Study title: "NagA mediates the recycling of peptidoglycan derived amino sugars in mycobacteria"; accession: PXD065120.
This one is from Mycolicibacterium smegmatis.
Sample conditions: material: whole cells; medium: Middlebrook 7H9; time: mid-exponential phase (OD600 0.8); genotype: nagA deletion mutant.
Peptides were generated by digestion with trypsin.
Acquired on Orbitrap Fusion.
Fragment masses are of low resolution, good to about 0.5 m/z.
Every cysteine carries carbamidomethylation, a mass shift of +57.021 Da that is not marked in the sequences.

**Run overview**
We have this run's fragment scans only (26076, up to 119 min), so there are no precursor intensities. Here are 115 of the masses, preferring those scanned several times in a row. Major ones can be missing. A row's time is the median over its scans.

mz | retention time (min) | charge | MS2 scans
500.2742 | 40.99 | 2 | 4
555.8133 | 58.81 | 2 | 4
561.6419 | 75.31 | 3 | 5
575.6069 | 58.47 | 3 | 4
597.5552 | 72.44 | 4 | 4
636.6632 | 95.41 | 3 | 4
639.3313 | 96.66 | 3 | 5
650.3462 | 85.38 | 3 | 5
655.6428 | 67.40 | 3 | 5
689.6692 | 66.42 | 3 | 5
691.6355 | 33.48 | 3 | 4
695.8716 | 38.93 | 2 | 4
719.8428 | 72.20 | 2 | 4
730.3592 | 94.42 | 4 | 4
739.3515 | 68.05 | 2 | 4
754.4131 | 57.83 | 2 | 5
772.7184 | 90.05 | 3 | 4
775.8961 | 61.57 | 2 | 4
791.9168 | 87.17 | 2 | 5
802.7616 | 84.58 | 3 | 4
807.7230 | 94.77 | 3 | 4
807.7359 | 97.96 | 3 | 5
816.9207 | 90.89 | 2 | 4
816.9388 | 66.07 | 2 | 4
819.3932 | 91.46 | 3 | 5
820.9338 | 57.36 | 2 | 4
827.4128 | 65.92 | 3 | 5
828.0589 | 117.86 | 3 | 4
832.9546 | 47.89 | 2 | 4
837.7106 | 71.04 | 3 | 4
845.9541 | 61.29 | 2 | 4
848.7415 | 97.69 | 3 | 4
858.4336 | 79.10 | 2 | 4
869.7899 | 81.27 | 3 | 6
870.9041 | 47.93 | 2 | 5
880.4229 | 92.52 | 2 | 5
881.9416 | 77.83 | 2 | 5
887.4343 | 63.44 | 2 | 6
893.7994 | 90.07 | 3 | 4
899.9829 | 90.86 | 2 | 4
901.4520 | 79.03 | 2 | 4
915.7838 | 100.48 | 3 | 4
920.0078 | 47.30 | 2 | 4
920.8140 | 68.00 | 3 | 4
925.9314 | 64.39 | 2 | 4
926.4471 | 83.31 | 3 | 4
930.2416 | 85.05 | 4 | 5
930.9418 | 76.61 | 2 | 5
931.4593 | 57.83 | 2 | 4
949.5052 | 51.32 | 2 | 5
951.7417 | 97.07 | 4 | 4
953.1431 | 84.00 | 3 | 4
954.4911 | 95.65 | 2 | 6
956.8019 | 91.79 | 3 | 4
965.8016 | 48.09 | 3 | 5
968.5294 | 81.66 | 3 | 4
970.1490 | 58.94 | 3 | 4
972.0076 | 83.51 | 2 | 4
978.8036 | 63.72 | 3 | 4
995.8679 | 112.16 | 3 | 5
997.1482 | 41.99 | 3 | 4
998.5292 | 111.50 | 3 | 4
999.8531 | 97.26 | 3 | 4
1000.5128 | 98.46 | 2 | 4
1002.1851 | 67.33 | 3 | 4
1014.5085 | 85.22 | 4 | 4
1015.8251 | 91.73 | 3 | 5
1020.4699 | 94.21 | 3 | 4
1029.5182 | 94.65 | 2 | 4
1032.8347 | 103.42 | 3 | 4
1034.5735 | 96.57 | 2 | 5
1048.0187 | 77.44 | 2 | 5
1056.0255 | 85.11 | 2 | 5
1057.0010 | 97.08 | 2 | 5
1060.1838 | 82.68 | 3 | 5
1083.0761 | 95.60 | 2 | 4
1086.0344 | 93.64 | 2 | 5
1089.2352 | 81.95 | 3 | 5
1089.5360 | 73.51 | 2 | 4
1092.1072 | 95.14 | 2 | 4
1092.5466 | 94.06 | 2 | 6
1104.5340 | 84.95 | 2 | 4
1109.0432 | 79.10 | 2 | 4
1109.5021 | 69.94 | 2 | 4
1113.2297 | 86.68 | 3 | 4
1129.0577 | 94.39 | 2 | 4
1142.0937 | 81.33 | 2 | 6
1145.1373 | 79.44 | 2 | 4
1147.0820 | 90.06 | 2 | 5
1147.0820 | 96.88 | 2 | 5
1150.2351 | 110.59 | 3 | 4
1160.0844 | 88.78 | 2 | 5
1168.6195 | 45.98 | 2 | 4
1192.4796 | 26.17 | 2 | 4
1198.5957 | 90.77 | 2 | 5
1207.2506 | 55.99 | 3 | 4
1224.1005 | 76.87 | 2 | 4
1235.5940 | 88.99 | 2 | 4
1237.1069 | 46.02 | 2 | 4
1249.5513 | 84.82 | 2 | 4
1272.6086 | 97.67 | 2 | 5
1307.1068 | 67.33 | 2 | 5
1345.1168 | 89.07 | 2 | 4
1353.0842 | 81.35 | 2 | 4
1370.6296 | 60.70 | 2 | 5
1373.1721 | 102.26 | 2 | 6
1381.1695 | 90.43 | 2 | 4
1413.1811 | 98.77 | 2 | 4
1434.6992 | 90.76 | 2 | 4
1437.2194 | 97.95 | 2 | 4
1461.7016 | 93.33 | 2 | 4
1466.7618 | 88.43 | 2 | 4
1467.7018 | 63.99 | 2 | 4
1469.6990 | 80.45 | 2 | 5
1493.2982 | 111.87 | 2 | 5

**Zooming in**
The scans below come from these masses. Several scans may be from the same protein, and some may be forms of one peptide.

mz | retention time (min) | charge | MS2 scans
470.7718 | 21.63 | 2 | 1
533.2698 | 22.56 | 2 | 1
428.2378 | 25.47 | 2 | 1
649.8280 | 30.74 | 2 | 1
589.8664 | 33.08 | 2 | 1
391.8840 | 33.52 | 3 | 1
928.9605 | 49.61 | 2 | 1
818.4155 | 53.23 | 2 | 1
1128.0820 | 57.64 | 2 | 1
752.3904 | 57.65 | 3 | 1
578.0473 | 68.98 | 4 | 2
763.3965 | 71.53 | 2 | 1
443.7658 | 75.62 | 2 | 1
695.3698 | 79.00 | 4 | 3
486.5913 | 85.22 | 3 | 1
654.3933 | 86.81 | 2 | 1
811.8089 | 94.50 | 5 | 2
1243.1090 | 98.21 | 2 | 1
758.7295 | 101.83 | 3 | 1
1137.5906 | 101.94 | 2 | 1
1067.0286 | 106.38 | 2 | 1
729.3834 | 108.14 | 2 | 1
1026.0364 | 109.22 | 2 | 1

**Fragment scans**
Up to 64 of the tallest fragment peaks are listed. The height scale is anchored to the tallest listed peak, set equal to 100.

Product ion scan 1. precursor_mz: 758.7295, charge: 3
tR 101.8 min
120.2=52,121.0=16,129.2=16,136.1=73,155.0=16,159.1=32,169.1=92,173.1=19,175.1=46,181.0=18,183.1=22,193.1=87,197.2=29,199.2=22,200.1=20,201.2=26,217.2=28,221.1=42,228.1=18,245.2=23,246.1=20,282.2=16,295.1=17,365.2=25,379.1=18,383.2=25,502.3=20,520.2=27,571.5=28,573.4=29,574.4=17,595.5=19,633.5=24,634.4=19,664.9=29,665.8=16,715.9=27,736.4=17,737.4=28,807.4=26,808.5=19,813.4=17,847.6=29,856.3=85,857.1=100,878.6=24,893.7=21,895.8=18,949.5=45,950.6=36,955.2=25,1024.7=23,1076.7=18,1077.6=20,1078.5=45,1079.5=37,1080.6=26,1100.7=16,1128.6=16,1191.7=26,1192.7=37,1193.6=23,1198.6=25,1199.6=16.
Ranking:
1. GYFPVPALTHLEGPYLNMVR (99%)
Fragment ions: {"120.2": "imm F", "136.1": "imm Y", "175.1": "y1+", "193.1": "a2+", "221.1": "b2+", "502.3": "y4-NH3+", "664.9": "y11++", "715.9": "y12++", "807.4": "y14++", "856.3": "y15++", "878.6": "b16++", "949.5": "y8+", "1078.5": "y9+", "1079.5": "y9+ iso1", "1191.7": "y10+"}

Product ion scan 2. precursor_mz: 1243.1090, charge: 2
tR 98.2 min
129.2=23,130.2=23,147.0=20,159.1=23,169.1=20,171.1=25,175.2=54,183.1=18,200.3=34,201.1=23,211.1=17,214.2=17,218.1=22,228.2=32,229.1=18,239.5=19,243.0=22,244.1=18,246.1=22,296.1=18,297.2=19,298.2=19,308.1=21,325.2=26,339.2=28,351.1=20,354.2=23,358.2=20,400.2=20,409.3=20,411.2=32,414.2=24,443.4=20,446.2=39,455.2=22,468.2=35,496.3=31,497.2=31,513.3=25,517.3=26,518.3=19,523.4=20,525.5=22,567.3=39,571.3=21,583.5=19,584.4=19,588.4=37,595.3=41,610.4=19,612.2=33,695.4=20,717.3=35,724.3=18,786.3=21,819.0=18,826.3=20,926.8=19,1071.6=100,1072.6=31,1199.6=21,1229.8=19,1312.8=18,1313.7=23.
Ranking:
1. VGLENVQLGFDNQPAWEAAAEAR (99%)
Fragment ions: {"129.2": "a2+", "159.1": "imm W", "175.2": "y1+", "228.2": "y2-H2O+", "246.1": "y2+", "358.2": "y3-NH3+", "446.2": "y4+", "496.3": "b5-NH3+", "513.3": "b5+", "517.3": "y5+", "571.3": "y6-NH3+", "588.4": "y6+", "595.3": "b6-NH3+", "612.2": "b6+", "717.3": "y7+", "1071.6": "y10+", "1072.6": "y10+ iso1", "1199.6": "y11+", "1313.7": "y12+"}

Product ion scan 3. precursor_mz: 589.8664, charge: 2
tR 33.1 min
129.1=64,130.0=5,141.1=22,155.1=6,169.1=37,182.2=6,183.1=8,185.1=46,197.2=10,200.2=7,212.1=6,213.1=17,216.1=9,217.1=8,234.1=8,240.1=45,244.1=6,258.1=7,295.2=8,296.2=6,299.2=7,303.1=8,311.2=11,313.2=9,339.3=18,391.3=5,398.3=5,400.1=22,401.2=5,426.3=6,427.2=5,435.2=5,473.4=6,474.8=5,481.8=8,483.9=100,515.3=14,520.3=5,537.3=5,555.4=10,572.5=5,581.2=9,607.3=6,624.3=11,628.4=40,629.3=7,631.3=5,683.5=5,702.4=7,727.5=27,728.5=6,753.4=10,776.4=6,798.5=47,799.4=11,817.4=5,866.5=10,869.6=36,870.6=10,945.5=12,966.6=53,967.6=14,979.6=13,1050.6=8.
Ranking:
1. VIPAAVIDRPK (99%)
Fragment ions: {"129.1": "y1-H2O+", "185.1": "a2+", "213.1": "b2+", "244.1": "y2+", "400.1": "y3+ or y7++", "483.9": "y9++", "515.3": "y4+", "581.2": "p-H2O++", "628.4": "y5+", "629.3": "y5+ iso1", "727.5": "y6+", "728.5": "y6+ iso1", "798.5": "y7+", "799.4": "y7+ iso1", "869.6": "y8+", "870.6": "y8+ iso1", "966.6": "y9+", "967.6": "y9+ iso1"}

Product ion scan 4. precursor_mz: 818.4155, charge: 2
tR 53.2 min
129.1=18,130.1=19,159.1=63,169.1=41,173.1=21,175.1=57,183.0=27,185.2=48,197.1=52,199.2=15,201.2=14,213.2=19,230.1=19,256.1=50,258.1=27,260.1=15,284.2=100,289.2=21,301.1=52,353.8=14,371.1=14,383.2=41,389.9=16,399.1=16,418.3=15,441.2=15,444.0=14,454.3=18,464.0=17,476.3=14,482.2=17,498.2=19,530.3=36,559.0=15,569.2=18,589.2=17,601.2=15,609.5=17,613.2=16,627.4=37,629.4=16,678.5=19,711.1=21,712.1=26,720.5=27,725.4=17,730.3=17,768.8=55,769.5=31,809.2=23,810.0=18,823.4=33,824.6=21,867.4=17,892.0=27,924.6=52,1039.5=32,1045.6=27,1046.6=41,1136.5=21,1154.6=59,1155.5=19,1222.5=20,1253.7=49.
Ranking:
1. VPWVDDTGHVQINR (99%)
Fragment ions: {"159.1": "imm W", "169.1": "a2+", "175.1": "y1+", "197.1": "b2+", "289.2": "y2+", "383.2": "b3+", "454.3": "a4+", "482.2": "b4+", "530.3": "y4+", "627.4": "y11++", "629.4": "y5+", "720.5": "y12++", "768.8": "y13++", "823.4": "y7+", "924.6": "y8+", "1039.5": "y9+", "1136.5": "y10-H2O+", "1154.6": "y10+", "1155.5": "y10+ iso1", "1253.7": "y11+"}

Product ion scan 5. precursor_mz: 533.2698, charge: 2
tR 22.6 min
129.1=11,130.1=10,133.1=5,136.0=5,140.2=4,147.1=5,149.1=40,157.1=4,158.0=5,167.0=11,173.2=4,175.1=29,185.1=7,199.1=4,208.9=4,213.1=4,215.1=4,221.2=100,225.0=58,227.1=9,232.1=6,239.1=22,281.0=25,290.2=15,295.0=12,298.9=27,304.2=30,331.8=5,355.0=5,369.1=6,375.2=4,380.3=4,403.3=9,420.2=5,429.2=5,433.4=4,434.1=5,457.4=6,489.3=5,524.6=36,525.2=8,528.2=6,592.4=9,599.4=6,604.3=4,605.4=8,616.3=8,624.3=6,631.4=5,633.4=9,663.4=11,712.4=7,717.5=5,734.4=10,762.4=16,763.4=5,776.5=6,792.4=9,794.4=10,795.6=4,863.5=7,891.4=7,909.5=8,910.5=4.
Ranking:
1. RDYVVEER (99%)
Fragment ions: {"129.1": "a1+", "136.0": "imm Y", "157.1": "y1-H2O+", "175.1": "y1+", "304.2": "y2+", "524.6": "p-H2O++", "605.4": "a5+", "616.3": "b5-NH3+", "631.4": "y5+", "633.4": "b5+", "734.4": "a6+", "762.4": "b6+", "763.4": "b6+ iso1", "776.5": "y6-H2O+", "794.4": "y6+", "795.6": "y6+ iso1", "863.5": "a7+", "909.5": "y7+", "910.5": "y7+ iso1"}

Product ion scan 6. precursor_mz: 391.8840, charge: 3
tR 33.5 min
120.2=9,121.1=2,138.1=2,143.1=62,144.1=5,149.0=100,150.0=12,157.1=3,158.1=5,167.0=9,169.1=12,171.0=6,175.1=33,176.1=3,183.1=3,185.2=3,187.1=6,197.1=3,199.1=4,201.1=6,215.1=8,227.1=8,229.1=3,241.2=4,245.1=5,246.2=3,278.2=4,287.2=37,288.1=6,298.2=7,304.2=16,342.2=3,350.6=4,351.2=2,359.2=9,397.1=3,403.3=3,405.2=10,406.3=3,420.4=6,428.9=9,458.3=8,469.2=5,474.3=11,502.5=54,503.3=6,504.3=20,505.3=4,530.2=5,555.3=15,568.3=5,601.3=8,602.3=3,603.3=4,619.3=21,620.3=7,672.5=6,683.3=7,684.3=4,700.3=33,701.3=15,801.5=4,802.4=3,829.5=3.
Ranking:
1. GLFRPEAVER (99%)
Fragment ions: {"120.2": "imm F", "143.1": "a2+", "157.1": "y1-H2O+", "158.1": "y1-NH3+", "171.0": "b2+", "175.1": "y1+", "287.2": "y2-NH3+", "304.2": "y2+", "403.3": "y3+", "428.9": "y7++", "474.3": "y4+ or b4+", "502.5": "y8++", "603.3": "y5+", "700.3": "y6+ or b6+"}

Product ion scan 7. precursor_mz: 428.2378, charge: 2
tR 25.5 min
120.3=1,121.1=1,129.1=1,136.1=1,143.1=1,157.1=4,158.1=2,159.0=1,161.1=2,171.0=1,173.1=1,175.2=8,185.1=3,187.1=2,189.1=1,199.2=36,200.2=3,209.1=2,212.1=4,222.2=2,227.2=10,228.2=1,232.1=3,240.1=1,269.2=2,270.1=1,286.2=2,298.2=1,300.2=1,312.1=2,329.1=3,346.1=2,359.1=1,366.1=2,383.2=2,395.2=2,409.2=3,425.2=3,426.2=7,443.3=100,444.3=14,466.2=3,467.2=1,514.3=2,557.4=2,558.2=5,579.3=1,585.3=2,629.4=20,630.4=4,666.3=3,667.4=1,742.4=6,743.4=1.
Ranking:
1. LLADPNGR (99%)
Fragment ions: {"157.1": "y1-H2O+", "175.2": "y1+", "199.2": "a2+", "222.2": "y4++", "227.2": "b2+", "232.1": "y2+", "395.2": "b4-H2O+", "425.2": "y4-H2O+", "426.2": "y4-NH3+", "443.3": "y4+", "444.3": "y4+ iso1", "558.2": "y5+", "629.4": "y6+", "630.4": "y6+ iso1", "742.4": "y7+", "743.4": "y7+ iso1"}

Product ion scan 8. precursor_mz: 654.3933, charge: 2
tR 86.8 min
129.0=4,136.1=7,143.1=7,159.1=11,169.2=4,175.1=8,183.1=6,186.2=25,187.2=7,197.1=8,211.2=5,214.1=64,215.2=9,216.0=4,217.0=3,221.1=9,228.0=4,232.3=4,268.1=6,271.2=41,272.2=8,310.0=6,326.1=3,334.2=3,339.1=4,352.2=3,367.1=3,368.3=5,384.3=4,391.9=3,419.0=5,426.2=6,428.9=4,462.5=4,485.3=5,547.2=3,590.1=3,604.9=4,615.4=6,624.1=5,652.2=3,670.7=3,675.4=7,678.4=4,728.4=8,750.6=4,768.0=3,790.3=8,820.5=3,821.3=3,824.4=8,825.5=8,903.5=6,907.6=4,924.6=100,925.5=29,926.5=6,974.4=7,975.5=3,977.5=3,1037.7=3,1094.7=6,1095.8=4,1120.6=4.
Ranking:
1. NVGIPVLGVNLGR (99%)
Fragment ions: {"175.1": "y1+", "186.2": "a2+", "197.1": "b2-NH3+", "214.1": "b2+", "232.3": "y2+", "271.2": "b3+", "384.3": "b4+", "615.4": "y6+", "675.4": "b7-H2O+", "728.4": "y7+", "750.6": "b8+", "907.6": "y9-NH3+", "924.6": "y9+", "925.5": "y9+ iso1", "1037.7": "y10+", "1094.7": "y11+", "1095.8": "y11+ iso1"}

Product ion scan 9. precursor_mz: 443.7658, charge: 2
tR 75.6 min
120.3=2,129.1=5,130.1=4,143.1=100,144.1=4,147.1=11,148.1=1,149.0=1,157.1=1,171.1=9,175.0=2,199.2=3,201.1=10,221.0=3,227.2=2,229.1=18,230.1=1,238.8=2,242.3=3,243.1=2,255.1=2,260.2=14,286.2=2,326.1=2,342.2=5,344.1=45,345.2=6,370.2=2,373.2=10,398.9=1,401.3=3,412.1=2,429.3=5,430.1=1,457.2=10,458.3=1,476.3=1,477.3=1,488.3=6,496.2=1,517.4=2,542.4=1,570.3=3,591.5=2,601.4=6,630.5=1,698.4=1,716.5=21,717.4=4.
Ranking:
1. GIDLDLLK (99%)
Fragment ions: {"129.1": "y1-H2O+", "143.1": "a2+", "147.1": "y1+", "171.1": "b2+", "260.2": "y2+", "286.2": "b3+", "373.2": "y3+", "488.3": "y4+", "601.4": "y5+", "716.5": "y6+", "717.4": "y6+ iso1"}

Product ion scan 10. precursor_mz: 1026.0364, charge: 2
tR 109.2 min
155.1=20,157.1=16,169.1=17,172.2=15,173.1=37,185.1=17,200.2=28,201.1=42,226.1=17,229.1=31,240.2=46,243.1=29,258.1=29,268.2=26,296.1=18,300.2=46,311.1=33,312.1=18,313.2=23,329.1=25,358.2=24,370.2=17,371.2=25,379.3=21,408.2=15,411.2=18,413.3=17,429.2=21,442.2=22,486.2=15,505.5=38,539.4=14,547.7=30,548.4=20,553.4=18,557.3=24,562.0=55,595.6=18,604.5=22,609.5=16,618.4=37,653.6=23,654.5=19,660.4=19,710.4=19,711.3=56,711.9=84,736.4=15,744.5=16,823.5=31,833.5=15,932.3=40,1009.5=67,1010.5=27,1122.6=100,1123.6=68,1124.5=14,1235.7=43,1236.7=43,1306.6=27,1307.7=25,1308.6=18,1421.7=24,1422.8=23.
Ranking:
1. LSVGIEHSADLLADLEQALG (99%)
Fragment ions: {"172.2": "y2-NH3+", "173.1": "a2+", "201.1": "b2+", "243.1": "y3-NH3+", "300.2": "b3+", "329.1": "a4+", "370.2": "y4-H2O+", "371.2": "y4-NH3+", "442.2": "a5+", "505.5": "b10++", "562.0": "b11++", "618.4": "b12++", "711.3": "b14++", "736.4": "b7+", "823.5": "b8+", "1009.5": "b10+", "1010.5": "b10+ iso1", "1122.6": "b11+", "1123.6": "b11+ iso1", "1235.7": "b12+", "1306.6": "b13+", "1307.7": "b13+ iso1", "1421.7": "b14+", "1422.8": "b14+ iso1"}

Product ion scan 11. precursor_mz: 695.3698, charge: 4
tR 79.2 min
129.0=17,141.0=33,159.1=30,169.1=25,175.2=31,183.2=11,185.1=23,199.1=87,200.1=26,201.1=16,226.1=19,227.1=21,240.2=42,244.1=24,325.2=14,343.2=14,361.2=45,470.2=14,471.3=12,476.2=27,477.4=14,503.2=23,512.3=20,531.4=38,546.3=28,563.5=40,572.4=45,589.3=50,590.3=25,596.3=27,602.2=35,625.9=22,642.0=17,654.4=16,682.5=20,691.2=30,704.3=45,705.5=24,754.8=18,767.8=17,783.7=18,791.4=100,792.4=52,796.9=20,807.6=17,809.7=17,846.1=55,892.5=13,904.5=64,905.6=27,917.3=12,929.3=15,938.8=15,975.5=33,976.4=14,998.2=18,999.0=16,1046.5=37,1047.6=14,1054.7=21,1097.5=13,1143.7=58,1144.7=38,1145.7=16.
Ranking:
1. LIDKVFTHWGISHTPAALSDLDSVR (99%)
Fragment ions: {"159.1": "imm W", "175.2": "y1+", "199.1": "a2+", "227.1": "b2+", "343.2": "y3-H2O+", "361.2": "y3+", "470.2": "b4+", "476.2": "y4+", "589.3": "y5+", "590.3": "y5+ iso1", "602.2": "b16+++", "625.9": "b17+++", "682.5": "y13-H2O++ or y19-H2O+++", "704.3": "y6+", "767.8": "b13++", "791.4": "y7+", "792.4": "y7+ iso1", "904.5": "y8+", "905.6": "y8+ iso1", "975.5": "y9+", "976.4": "y9+ iso1", "1046.5": "y10+", "1047.6": "y10+ iso1", "1143.7": "y11+", "1144.7": "y11+ iso1"}

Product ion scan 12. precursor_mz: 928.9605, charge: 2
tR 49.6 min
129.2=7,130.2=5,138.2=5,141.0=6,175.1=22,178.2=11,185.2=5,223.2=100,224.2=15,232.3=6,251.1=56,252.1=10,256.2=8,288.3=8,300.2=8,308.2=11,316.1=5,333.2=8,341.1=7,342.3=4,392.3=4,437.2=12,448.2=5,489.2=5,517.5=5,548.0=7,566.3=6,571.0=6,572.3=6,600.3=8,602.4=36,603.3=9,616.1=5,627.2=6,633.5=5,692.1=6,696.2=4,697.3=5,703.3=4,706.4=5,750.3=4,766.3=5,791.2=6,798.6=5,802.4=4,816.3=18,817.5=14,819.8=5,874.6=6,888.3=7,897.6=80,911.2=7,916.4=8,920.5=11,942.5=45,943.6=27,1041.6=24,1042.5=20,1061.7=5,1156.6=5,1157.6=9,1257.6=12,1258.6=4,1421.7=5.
Ranking:
1. HIGEYTDVPAGDIGVGTR (99%)
Fragment ions: {"175.1": "y1+", "223.2": "a2+", "251.1": "b2+", "308.2": "b3+", "316.1": "y3-NH3+", "333.2": "y3+", "437.2": "b4+", "489.2": "y5+", "572.3": "a5+", "600.3": "b5+", "602.4": "y6+", "603.3": "y6+ iso1", "816.3": "b7+", "942.5": "y10+", "943.6": "y10+ iso1", "1041.6": "y11+", "1156.6": "y12+", "1257.6": "y13+", "1258.6": "y13+ iso1"}

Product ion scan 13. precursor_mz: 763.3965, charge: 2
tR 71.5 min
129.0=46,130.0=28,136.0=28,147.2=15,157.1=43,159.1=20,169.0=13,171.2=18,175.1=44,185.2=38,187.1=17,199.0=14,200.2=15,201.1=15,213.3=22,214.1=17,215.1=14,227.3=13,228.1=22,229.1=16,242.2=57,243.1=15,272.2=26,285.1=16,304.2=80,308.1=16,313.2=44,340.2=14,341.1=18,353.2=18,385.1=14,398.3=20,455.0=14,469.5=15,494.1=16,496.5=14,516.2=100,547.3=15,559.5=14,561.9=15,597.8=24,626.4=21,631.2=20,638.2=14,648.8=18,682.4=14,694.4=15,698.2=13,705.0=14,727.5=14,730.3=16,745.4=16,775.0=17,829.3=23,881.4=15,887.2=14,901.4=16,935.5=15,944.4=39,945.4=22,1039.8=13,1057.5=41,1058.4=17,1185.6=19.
Ranking:
1. ALGVQIDVVDPDER (99%)
Fragment ions: {"157.1": "a2+", "175.1": "y1+", "185.2": "b2+", "242.2": "b3+", "304.2": "y2+", "313.2": "a4+", "341.1": "b4+", "516.2": "y4+", "631.2": "y5+", "730.3": "y6+", "829.3": "y7+", "944.4": "y8+", "945.4": "y8+ iso1", "1057.5": "y9+", "1058.4": "y9+ iso1", "1185.6": "y10+"}

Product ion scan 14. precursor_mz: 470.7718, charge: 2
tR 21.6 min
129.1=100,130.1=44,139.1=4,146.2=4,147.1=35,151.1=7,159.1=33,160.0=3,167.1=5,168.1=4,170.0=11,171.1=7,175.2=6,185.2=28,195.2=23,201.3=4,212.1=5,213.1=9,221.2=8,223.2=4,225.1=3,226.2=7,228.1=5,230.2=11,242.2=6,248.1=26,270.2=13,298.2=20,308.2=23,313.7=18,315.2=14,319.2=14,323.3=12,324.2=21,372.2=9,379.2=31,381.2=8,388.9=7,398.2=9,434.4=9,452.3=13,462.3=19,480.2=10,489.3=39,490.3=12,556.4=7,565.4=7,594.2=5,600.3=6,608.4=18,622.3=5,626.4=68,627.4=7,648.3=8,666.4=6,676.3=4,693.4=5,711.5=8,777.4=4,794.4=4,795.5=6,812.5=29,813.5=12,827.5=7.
Ranking:
1. KWHGLATK (99%)
Fragment ions: {"129.1": "y1-H2O+", "147.1": "y1+", "159.1": "imm W", "230.2": "y2-H2O+", "248.1": "y2+", "298.2": "b2-NH3+", "313.7": "y6++", "315.2": "b2+", "319.2": "y3+", "452.3": "b3+", "489.3": "y5+", "490.3": "y5+ iso1", "608.4": "y6-H2O+", "622.3": "b5+", "626.4": "y6+", "627.4": "y6+ iso1", "676.3": "b6-NH3+", "693.4": "b6+", "777.4": "b7-NH3+", "795.5": "y7-NH3+", "812.5": "y7+", "813.5": "y7+ iso1"}

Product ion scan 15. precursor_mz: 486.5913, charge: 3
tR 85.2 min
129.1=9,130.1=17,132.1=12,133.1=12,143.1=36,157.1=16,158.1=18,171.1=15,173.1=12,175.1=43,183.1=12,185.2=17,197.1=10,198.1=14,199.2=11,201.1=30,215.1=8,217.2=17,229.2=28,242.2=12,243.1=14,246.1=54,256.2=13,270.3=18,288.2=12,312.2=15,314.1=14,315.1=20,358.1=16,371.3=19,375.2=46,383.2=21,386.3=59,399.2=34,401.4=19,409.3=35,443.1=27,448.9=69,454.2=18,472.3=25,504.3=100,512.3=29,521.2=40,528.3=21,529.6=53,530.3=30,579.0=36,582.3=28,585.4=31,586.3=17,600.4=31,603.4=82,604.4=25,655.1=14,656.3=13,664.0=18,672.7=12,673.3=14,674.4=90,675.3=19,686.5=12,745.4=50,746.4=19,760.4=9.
Ranking:
1. QSLEAALAAVEEAR (99%)
Fragment ions: {"157.1": "y1-H2O+", "158.1": "y1-NH3+", "175.1": "y1+", "198.1": "b2-H2O+", "229.2": "y2-NH3+", "246.1": "y2+", "312.2": "b3-NH3+", "375.2": "y3+", "504.3": "y4+", "582.3": "b6-H2O+", "600.4": "b6+", "603.4": "y5+", "604.4": "y5+ iso1", "674.4": "y6+", "675.3": "y6+ iso1", "745.4": "y7+", "746.4": "y7+ iso1"}

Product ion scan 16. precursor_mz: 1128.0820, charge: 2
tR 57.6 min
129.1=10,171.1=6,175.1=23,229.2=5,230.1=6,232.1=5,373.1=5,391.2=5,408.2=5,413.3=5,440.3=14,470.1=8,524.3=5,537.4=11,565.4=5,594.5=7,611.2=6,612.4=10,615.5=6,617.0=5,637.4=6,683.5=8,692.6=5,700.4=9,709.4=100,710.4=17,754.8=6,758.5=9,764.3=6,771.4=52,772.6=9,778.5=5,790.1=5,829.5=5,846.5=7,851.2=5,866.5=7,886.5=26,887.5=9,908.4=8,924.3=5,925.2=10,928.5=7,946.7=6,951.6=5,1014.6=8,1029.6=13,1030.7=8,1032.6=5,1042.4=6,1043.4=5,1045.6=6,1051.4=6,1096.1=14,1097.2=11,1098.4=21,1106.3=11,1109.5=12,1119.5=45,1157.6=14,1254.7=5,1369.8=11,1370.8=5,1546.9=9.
Ranking:
1. AVLRPGDHVVIPDDAYGGTFR (99%)
Fragment ions: {"171.1": "b2+", "175.1": "y1+", "440.3": "b4+", "537.4": "b5+ or y5+", "594.5": "b6+", "692.6": "b7-NH3+", "700.4": "y6+", "709.4": "b7+", "710.4": "b7+ iso1", "771.4": "y7+", "829.5": "b8-NH3+", "846.5": "b8+", "886.5": "y8+", "887.5": "y8+ iso1", "928.5": "b9-NH3+", "1098.4": "y10+", "1119.5": "p-H2O++", "1157.6": "b11+", "1254.7": "b12+", "1369.8": "b13+", "1370.8": "b13+ iso1", "1546.9": "y14+"}

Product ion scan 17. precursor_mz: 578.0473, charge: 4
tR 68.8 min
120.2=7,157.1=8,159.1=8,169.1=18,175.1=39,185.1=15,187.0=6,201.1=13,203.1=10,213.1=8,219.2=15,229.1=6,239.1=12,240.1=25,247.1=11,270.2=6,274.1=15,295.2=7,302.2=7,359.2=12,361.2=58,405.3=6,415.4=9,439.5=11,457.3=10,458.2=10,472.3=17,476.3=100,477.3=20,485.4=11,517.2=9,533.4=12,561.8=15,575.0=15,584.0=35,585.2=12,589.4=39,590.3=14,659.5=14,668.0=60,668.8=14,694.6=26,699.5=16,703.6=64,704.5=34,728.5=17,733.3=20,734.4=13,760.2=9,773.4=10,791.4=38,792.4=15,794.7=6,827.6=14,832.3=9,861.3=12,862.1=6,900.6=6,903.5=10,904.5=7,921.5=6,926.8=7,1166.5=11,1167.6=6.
Compared with scan 11, this peptide measures about 469.29 Da lighter. Recurring here: that scan's y1+, y3+, y4+, y5+ and y7+. Shifted by that mass, divided by the ion's charge: scan 11's b13++ to 533.4 (b9++ here).
Ranking:
1. VFTHWGISHTPAALSDLDSVR (99%)
Fragment ions: {"120.2": "imm F", "159.1": "imm W", "175.1": "y1+", "219.2": "a2+", "229.1": "b2-H2O+", "247.1": "b2+", "274.1": "y2+", "295.2": "y5++", "361.2": "y3+", "476.3": "y4+", "477.3": "y4+ iso1", "485.4": "b4+", "533.4": "b9++", "584.0": "b10++", "589.4": "y5+", "590.3": "y5+ iso1", "668.0": "b12++", "694.6": "b13-H2O++", "703.6": "b13++", "728.5": "b6+", "760.2": "b14++", "773.4": "y7-H2O+", "791.4": "y7+", "792.4": "y7+ iso1", "861.3": "b16++", "900.6": "a8+", "1166.5": "b10+", "1167.6": "b10+ iso1"}

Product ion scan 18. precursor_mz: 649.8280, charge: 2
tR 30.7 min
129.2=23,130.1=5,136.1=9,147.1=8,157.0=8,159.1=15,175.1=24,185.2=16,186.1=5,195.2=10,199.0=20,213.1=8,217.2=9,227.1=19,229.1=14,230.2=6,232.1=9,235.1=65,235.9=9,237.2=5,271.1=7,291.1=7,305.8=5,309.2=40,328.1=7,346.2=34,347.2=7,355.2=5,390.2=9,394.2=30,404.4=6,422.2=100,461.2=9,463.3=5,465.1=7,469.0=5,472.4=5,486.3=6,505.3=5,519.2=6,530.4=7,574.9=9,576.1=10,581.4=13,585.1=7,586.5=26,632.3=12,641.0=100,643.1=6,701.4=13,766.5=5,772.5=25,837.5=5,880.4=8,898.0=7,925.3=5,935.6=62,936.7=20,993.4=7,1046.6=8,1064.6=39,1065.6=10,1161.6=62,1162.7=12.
Ranking:
1. HPEYADNAIIR (99%)
Fragment ions: {"136.1": "imm Y", "175.1": "y1+", "217.2": "b2-H2O+", "235.1": "b2+", "346.2": "b3-H2O+", "472.4": "y4+", "581.4": "y10++", "586.5": "y5+", "641.0": "p-H2O++", "701.4": "y6+", "772.5": "y7+", "880.4": "b8-H2O+", "935.6": "y8+", "936.7": "y8+ iso1", "993.4": "b9-H2O+", "1046.6": "y9-H2O+", "1064.6": "y9+", "1065.6": "y9+ iso1", "1161.6": "y10+", "1162.7": "y10+ iso1"}

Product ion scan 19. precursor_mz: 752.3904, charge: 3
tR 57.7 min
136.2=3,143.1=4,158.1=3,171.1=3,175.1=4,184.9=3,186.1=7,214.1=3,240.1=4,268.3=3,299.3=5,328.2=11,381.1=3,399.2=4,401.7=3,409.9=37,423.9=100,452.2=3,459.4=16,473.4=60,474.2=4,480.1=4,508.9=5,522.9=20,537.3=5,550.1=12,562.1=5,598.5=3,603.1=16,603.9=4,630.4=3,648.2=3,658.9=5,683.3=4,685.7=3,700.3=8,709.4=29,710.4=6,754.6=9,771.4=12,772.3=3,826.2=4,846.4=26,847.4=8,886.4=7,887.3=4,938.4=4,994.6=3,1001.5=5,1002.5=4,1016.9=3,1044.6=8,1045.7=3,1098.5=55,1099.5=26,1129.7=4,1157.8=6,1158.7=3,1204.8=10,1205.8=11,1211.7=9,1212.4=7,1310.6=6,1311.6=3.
The same neutral mass as scan 16, in a different charge state and at about the same time. The peaks in common include that scan's b7+, b8+, b11+, y1+, y6+, y7+, y8+ and y10+.
Ranking:
1. AVLRPGDHVVIPDDAYGGTFR (99%)
Fragment ions: {"136.2": "imm Y", "143.1": "a2+", "158.1": "y1-NH3+", "171.1": "b2+", "175.1": "y1+", "423.9": "b8++", "473.4": "b9++", "522.9": "b10++", "550.1": "y10++", "683.3": "y6-NH3+", "700.3": "y6+", "709.4": "b7+", "710.4": "b7+ iso1", "771.4": "y7+", "772.3": "y7+ iso1", "846.4": "b8+", "847.4": "b8+ iso1", "886.4": "y8+", "887.3": "y8+ iso1", "1001.5": "y9+", "1002.5": "y9+ iso1", "1044.6": "b10+", "1045.7": "b10+ iso1", "1098.5": "y10+", "1099.5": "y10+ iso1", "1157.8": "b11+", "1158.7": "b11+ iso1", "1211.7": "y11+", "1310.6": "y12+", "1311.6": "y12+ iso1"}

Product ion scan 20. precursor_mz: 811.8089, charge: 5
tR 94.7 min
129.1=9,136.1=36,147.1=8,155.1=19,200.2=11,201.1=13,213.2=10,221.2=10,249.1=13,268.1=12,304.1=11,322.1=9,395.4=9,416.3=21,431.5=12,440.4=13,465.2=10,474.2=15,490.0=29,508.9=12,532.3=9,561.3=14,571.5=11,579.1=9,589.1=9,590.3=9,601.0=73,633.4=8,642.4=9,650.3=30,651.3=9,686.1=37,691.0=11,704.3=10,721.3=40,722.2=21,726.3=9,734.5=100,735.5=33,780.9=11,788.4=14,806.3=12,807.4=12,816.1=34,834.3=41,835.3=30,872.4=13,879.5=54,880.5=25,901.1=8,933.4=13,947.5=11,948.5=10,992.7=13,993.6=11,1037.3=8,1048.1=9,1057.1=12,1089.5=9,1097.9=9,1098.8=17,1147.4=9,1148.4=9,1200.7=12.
Ranking:
1. (-17.03)-QHSENAALIAEFLDGHPAVQTVLYPGLPSHPNHDVAAR (90%)
Fragment ions: {"136.1": "imm Y", "221.2": "a2+", "249.1": "b2+", "416.3": "y4+", "440.4": "y8++", "465.2": "b4+", "474.2": "b9++", "508.9": "y9++", "561.3": "b5-H2O+", "579.1": "b5+", "601.0": "y11++", "650.3": "b6+", "651.3": "b6+ iso1", "686.1": "y13++", "704.3": "b7-NH3+ or b13++", "721.3": "b7+", "722.2": "b7+ iso1", "734.5": "y14++", "816.1": "y15++", "834.3": "b8+", "879.5": "y8+", "880.5": "y8+ iso1", "947.5": "b9+", "992.7": "b19++", "1200.7": "y11+"}

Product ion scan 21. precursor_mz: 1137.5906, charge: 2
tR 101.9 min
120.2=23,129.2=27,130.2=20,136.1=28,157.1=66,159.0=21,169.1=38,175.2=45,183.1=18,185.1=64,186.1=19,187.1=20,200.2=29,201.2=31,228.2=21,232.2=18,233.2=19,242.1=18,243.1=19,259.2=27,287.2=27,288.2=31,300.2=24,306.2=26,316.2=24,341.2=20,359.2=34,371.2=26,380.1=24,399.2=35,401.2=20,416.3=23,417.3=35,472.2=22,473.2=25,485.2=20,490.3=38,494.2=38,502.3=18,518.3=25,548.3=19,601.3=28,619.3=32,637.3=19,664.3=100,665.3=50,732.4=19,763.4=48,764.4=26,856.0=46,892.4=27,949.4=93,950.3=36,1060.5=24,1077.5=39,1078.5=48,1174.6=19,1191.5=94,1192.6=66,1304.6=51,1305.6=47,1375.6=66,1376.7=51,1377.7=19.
The same neutral mass as scan 1, in a different charge state and at about the same time. Shared peaks include scan 1's y1+, y8+, y9+, y10+ and y15++.
Ranking:
1. GYFPVPALTHLEGPYLNMVR (90%)
Fragment ions: {"120.2": "imm F", "136.1": "imm Y", "157.1": "y1-H2O+", "175.2": "y1+", "502.3": "y4-NH3+", "732.4": "b7+", "856.0": "y15++", "892.4": "y7+", "949.4": "y8+", "950.3": "y8+ iso1", "1060.5": "y9-H2O+", "1078.5": "y9+", "1174.6": "y10-NH3+", "1191.5": "y10+", "1192.6": "y10+ iso1"}

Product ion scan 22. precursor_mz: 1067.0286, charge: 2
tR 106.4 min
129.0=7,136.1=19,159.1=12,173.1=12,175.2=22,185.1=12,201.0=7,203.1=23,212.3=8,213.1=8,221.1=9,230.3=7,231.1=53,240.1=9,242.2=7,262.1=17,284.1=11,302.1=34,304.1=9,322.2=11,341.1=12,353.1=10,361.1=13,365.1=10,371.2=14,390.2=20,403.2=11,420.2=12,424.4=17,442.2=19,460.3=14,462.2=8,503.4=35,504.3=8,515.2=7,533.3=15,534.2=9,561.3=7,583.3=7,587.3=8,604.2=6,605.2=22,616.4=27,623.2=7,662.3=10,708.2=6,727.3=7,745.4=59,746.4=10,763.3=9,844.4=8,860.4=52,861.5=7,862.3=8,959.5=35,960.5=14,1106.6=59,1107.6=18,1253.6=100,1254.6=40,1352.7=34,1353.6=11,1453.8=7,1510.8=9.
Ranking:
1. TEATGYGTVFFVDEILQSR (99%)
Fragment ions: {"136.1": "imm Y", "175.2": "y1+", "203.1": "a2+", "231.1": "b2+", "262.1": "y2+", "284.1": "b3-H2O+", "302.1": "b3+", "390.2": "y3+", "403.2": "b4+", "442.2": "b5-H2O+", "460.3": "b5+", "503.4": "y4+", "504.3": "y4+ iso1", "605.2": "b6-H2O+", "616.4": "y5+", "623.2": "b6+", "662.3": "b7-H2O+", "745.4": "y6+", "746.4": "y6+ iso1", "763.3": "b8-H2O+", "860.4": "y7+", "861.5": "y7+ iso1", "862.3": "b9-H2O+", "959.5": "y8+", "960.5": "y8+ iso1", "1106.6": "y9+", "1107.6": "y9+ iso1", "1253.6": "y10+", "1254.6": "y10+ iso1", "1352.7": "y11+", "1353.6": "y11+ iso1", "1453.8": "y12+", "1510.8": "y13+"}

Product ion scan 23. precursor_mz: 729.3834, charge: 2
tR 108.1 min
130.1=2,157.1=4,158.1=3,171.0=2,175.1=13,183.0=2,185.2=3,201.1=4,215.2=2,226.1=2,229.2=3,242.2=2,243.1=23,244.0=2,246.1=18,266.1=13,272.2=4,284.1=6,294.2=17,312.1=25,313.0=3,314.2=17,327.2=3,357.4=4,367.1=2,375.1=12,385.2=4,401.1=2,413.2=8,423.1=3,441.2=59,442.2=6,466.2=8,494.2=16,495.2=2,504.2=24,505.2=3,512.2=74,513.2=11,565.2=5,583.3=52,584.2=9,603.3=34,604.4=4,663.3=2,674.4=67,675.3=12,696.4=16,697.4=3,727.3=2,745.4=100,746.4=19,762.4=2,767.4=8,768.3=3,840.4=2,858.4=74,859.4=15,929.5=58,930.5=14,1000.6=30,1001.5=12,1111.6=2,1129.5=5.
Same neutral mass as scan 15, at another charge, but 23 min later. Shared peaks include that scan's y1+, y2+, y3+, y4+, y5+, y6+ and y7+.
Ranking:
1. QSLEAALAAVEEAR (99%)
Fragment ions: {"157.1": "y1-H2O+", "175.1": "y1+", "229.2": "y2-NH3+", "246.1": "y2+", "312.1": "b3-NH3+", "375.1": "y3+", "441.2": "b4-NH3+", "442.2": "b4-NH3+ iso1", "504.2": "y4+", "505.2": "y4+ iso1", "512.2": "b5-NH3+", "513.2": "b5-NH3+ iso1", "565.2": "y11++", "583.3": "b6-NH3+", "584.2": "b6-NH3+ iso1", "603.3": "y5+", "604.4": "y5+ iso1", "674.4": "y6+", "675.3": "y6+ iso1", "696.4": "b7-NH3+", "697.4": "b7-NH3+ iso1", "727.3": "y7-H2O+", "745.4": "y7+", "746.4": "y7+ iso1", "767.4": "b8-NH3+", "768.3": "b8-NH3+ iso1", "858.4": "y8+", "859.4": "y8+ iso1", "929.5": "y9+", "930.5": "y9+ iso1", "1000.6": "y10+", "1001.5": "y10+ iso1", "1111.6": "y11-H2O+", "1129.5": "y11+"}

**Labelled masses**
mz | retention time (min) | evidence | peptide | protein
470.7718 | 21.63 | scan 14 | KWHGLATK | metB
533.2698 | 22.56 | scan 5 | RDYVVEER | ppnK
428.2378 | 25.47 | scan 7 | LLADPNGR | asparagine synthase (glutamine-hydrolyzing) (I7FBU9)
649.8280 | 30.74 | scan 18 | HPEYADNAIIR | Glutamate dehydrogenase (I7GFB9)
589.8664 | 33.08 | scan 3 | VIPAAVIDRPK | asparagine synthase (glutamine-hydrolyzing) (I7FBU9)
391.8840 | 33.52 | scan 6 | GLFRPEAVER | asparagine synthase (glutamine-hydrolyzing) (I7FBU9)
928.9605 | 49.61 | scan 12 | HIGEYTDVPAGDIGVGTR | Glutamate dehydrogenase (I7GFB9)
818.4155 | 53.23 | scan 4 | VPWVDDTGHVQINR | Glutamate dehydrogenase (I7GFB9)
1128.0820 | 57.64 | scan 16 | AVLRPGDHVVIPDDAYGGTFR | metB
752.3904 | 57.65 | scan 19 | AVLRPGDHVVIPDDAYGGTFR | metB
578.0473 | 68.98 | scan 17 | VFTHWGISHTPAALSDLDSVR | metB
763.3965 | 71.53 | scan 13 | ALGVQIDVVDPDER | ppnK
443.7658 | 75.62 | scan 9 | GIDLDLLK | Glutamate dehydrogenase (I7GFB9)
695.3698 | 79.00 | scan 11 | LIDKVFTHWGISHTPAALSDLDSVR | metB
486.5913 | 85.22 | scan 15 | QSLEAALAAVEEAR | metB
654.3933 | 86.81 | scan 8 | NVGIPVLGVNLGR | ppnK
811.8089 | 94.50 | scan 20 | (-17.03)-QHSENAALIAEFLDGHPAVQTVLYPGLPSHPNHDVAAR | metB
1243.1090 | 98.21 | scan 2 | VGLENVQLGFDNQPAWEAAAEAR | xthA
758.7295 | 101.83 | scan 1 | GYFPVPALTHLEGPYLNMVR | asparagine synthase (glutamine-hydrolyzing) (I7FBU9)
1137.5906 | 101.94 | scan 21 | GYFPVPALTHLEGPYLNMVR | asparagine synthase (glutamine-hydrolyzing) (I7FBU9)
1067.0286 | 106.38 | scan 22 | TEATGYGTVFFVDEILQSR | Glutamate dehydrogenase (I7GFB9)
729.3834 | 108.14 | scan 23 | QSLEAALAAVEEAR | metB
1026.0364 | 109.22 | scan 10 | LSVGIEHSADLLADLEQALG | metB

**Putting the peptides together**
- Scans 1, 3, 6, 7 and 21: 4 peptides of asparagine synthase (glutamine-hydrolyzing) (MSMEI_2532, I7FBU9). These scans cover residues 513-543 and 555-572 of its 601 residues.
- Scans 4, 9, 12, 18 and 22: 5 peptides of Glutamate dehydrogenase (MSMEI_5292, I7GFB9). These scans cover residues 43-53, 66-79, 158-175, 210-228 and 275-282 of its 449 residues.
- Scans 5, 8 and 13: 3 peptides of NAD kinase (ppnK, I7FN33). These scans cover residues 58-71, 97-109 and 131-138 of its 307 residues.
- Scans 10, 11, 14, 15, 16, 17, 19, 20 and 23: 7 peptides of Cystathionine gamma-synthase (metB, I7GDT7). These scans cover residues 6-13, 61-74, 92-137, 260-297 and 365-384 of its 384 residues.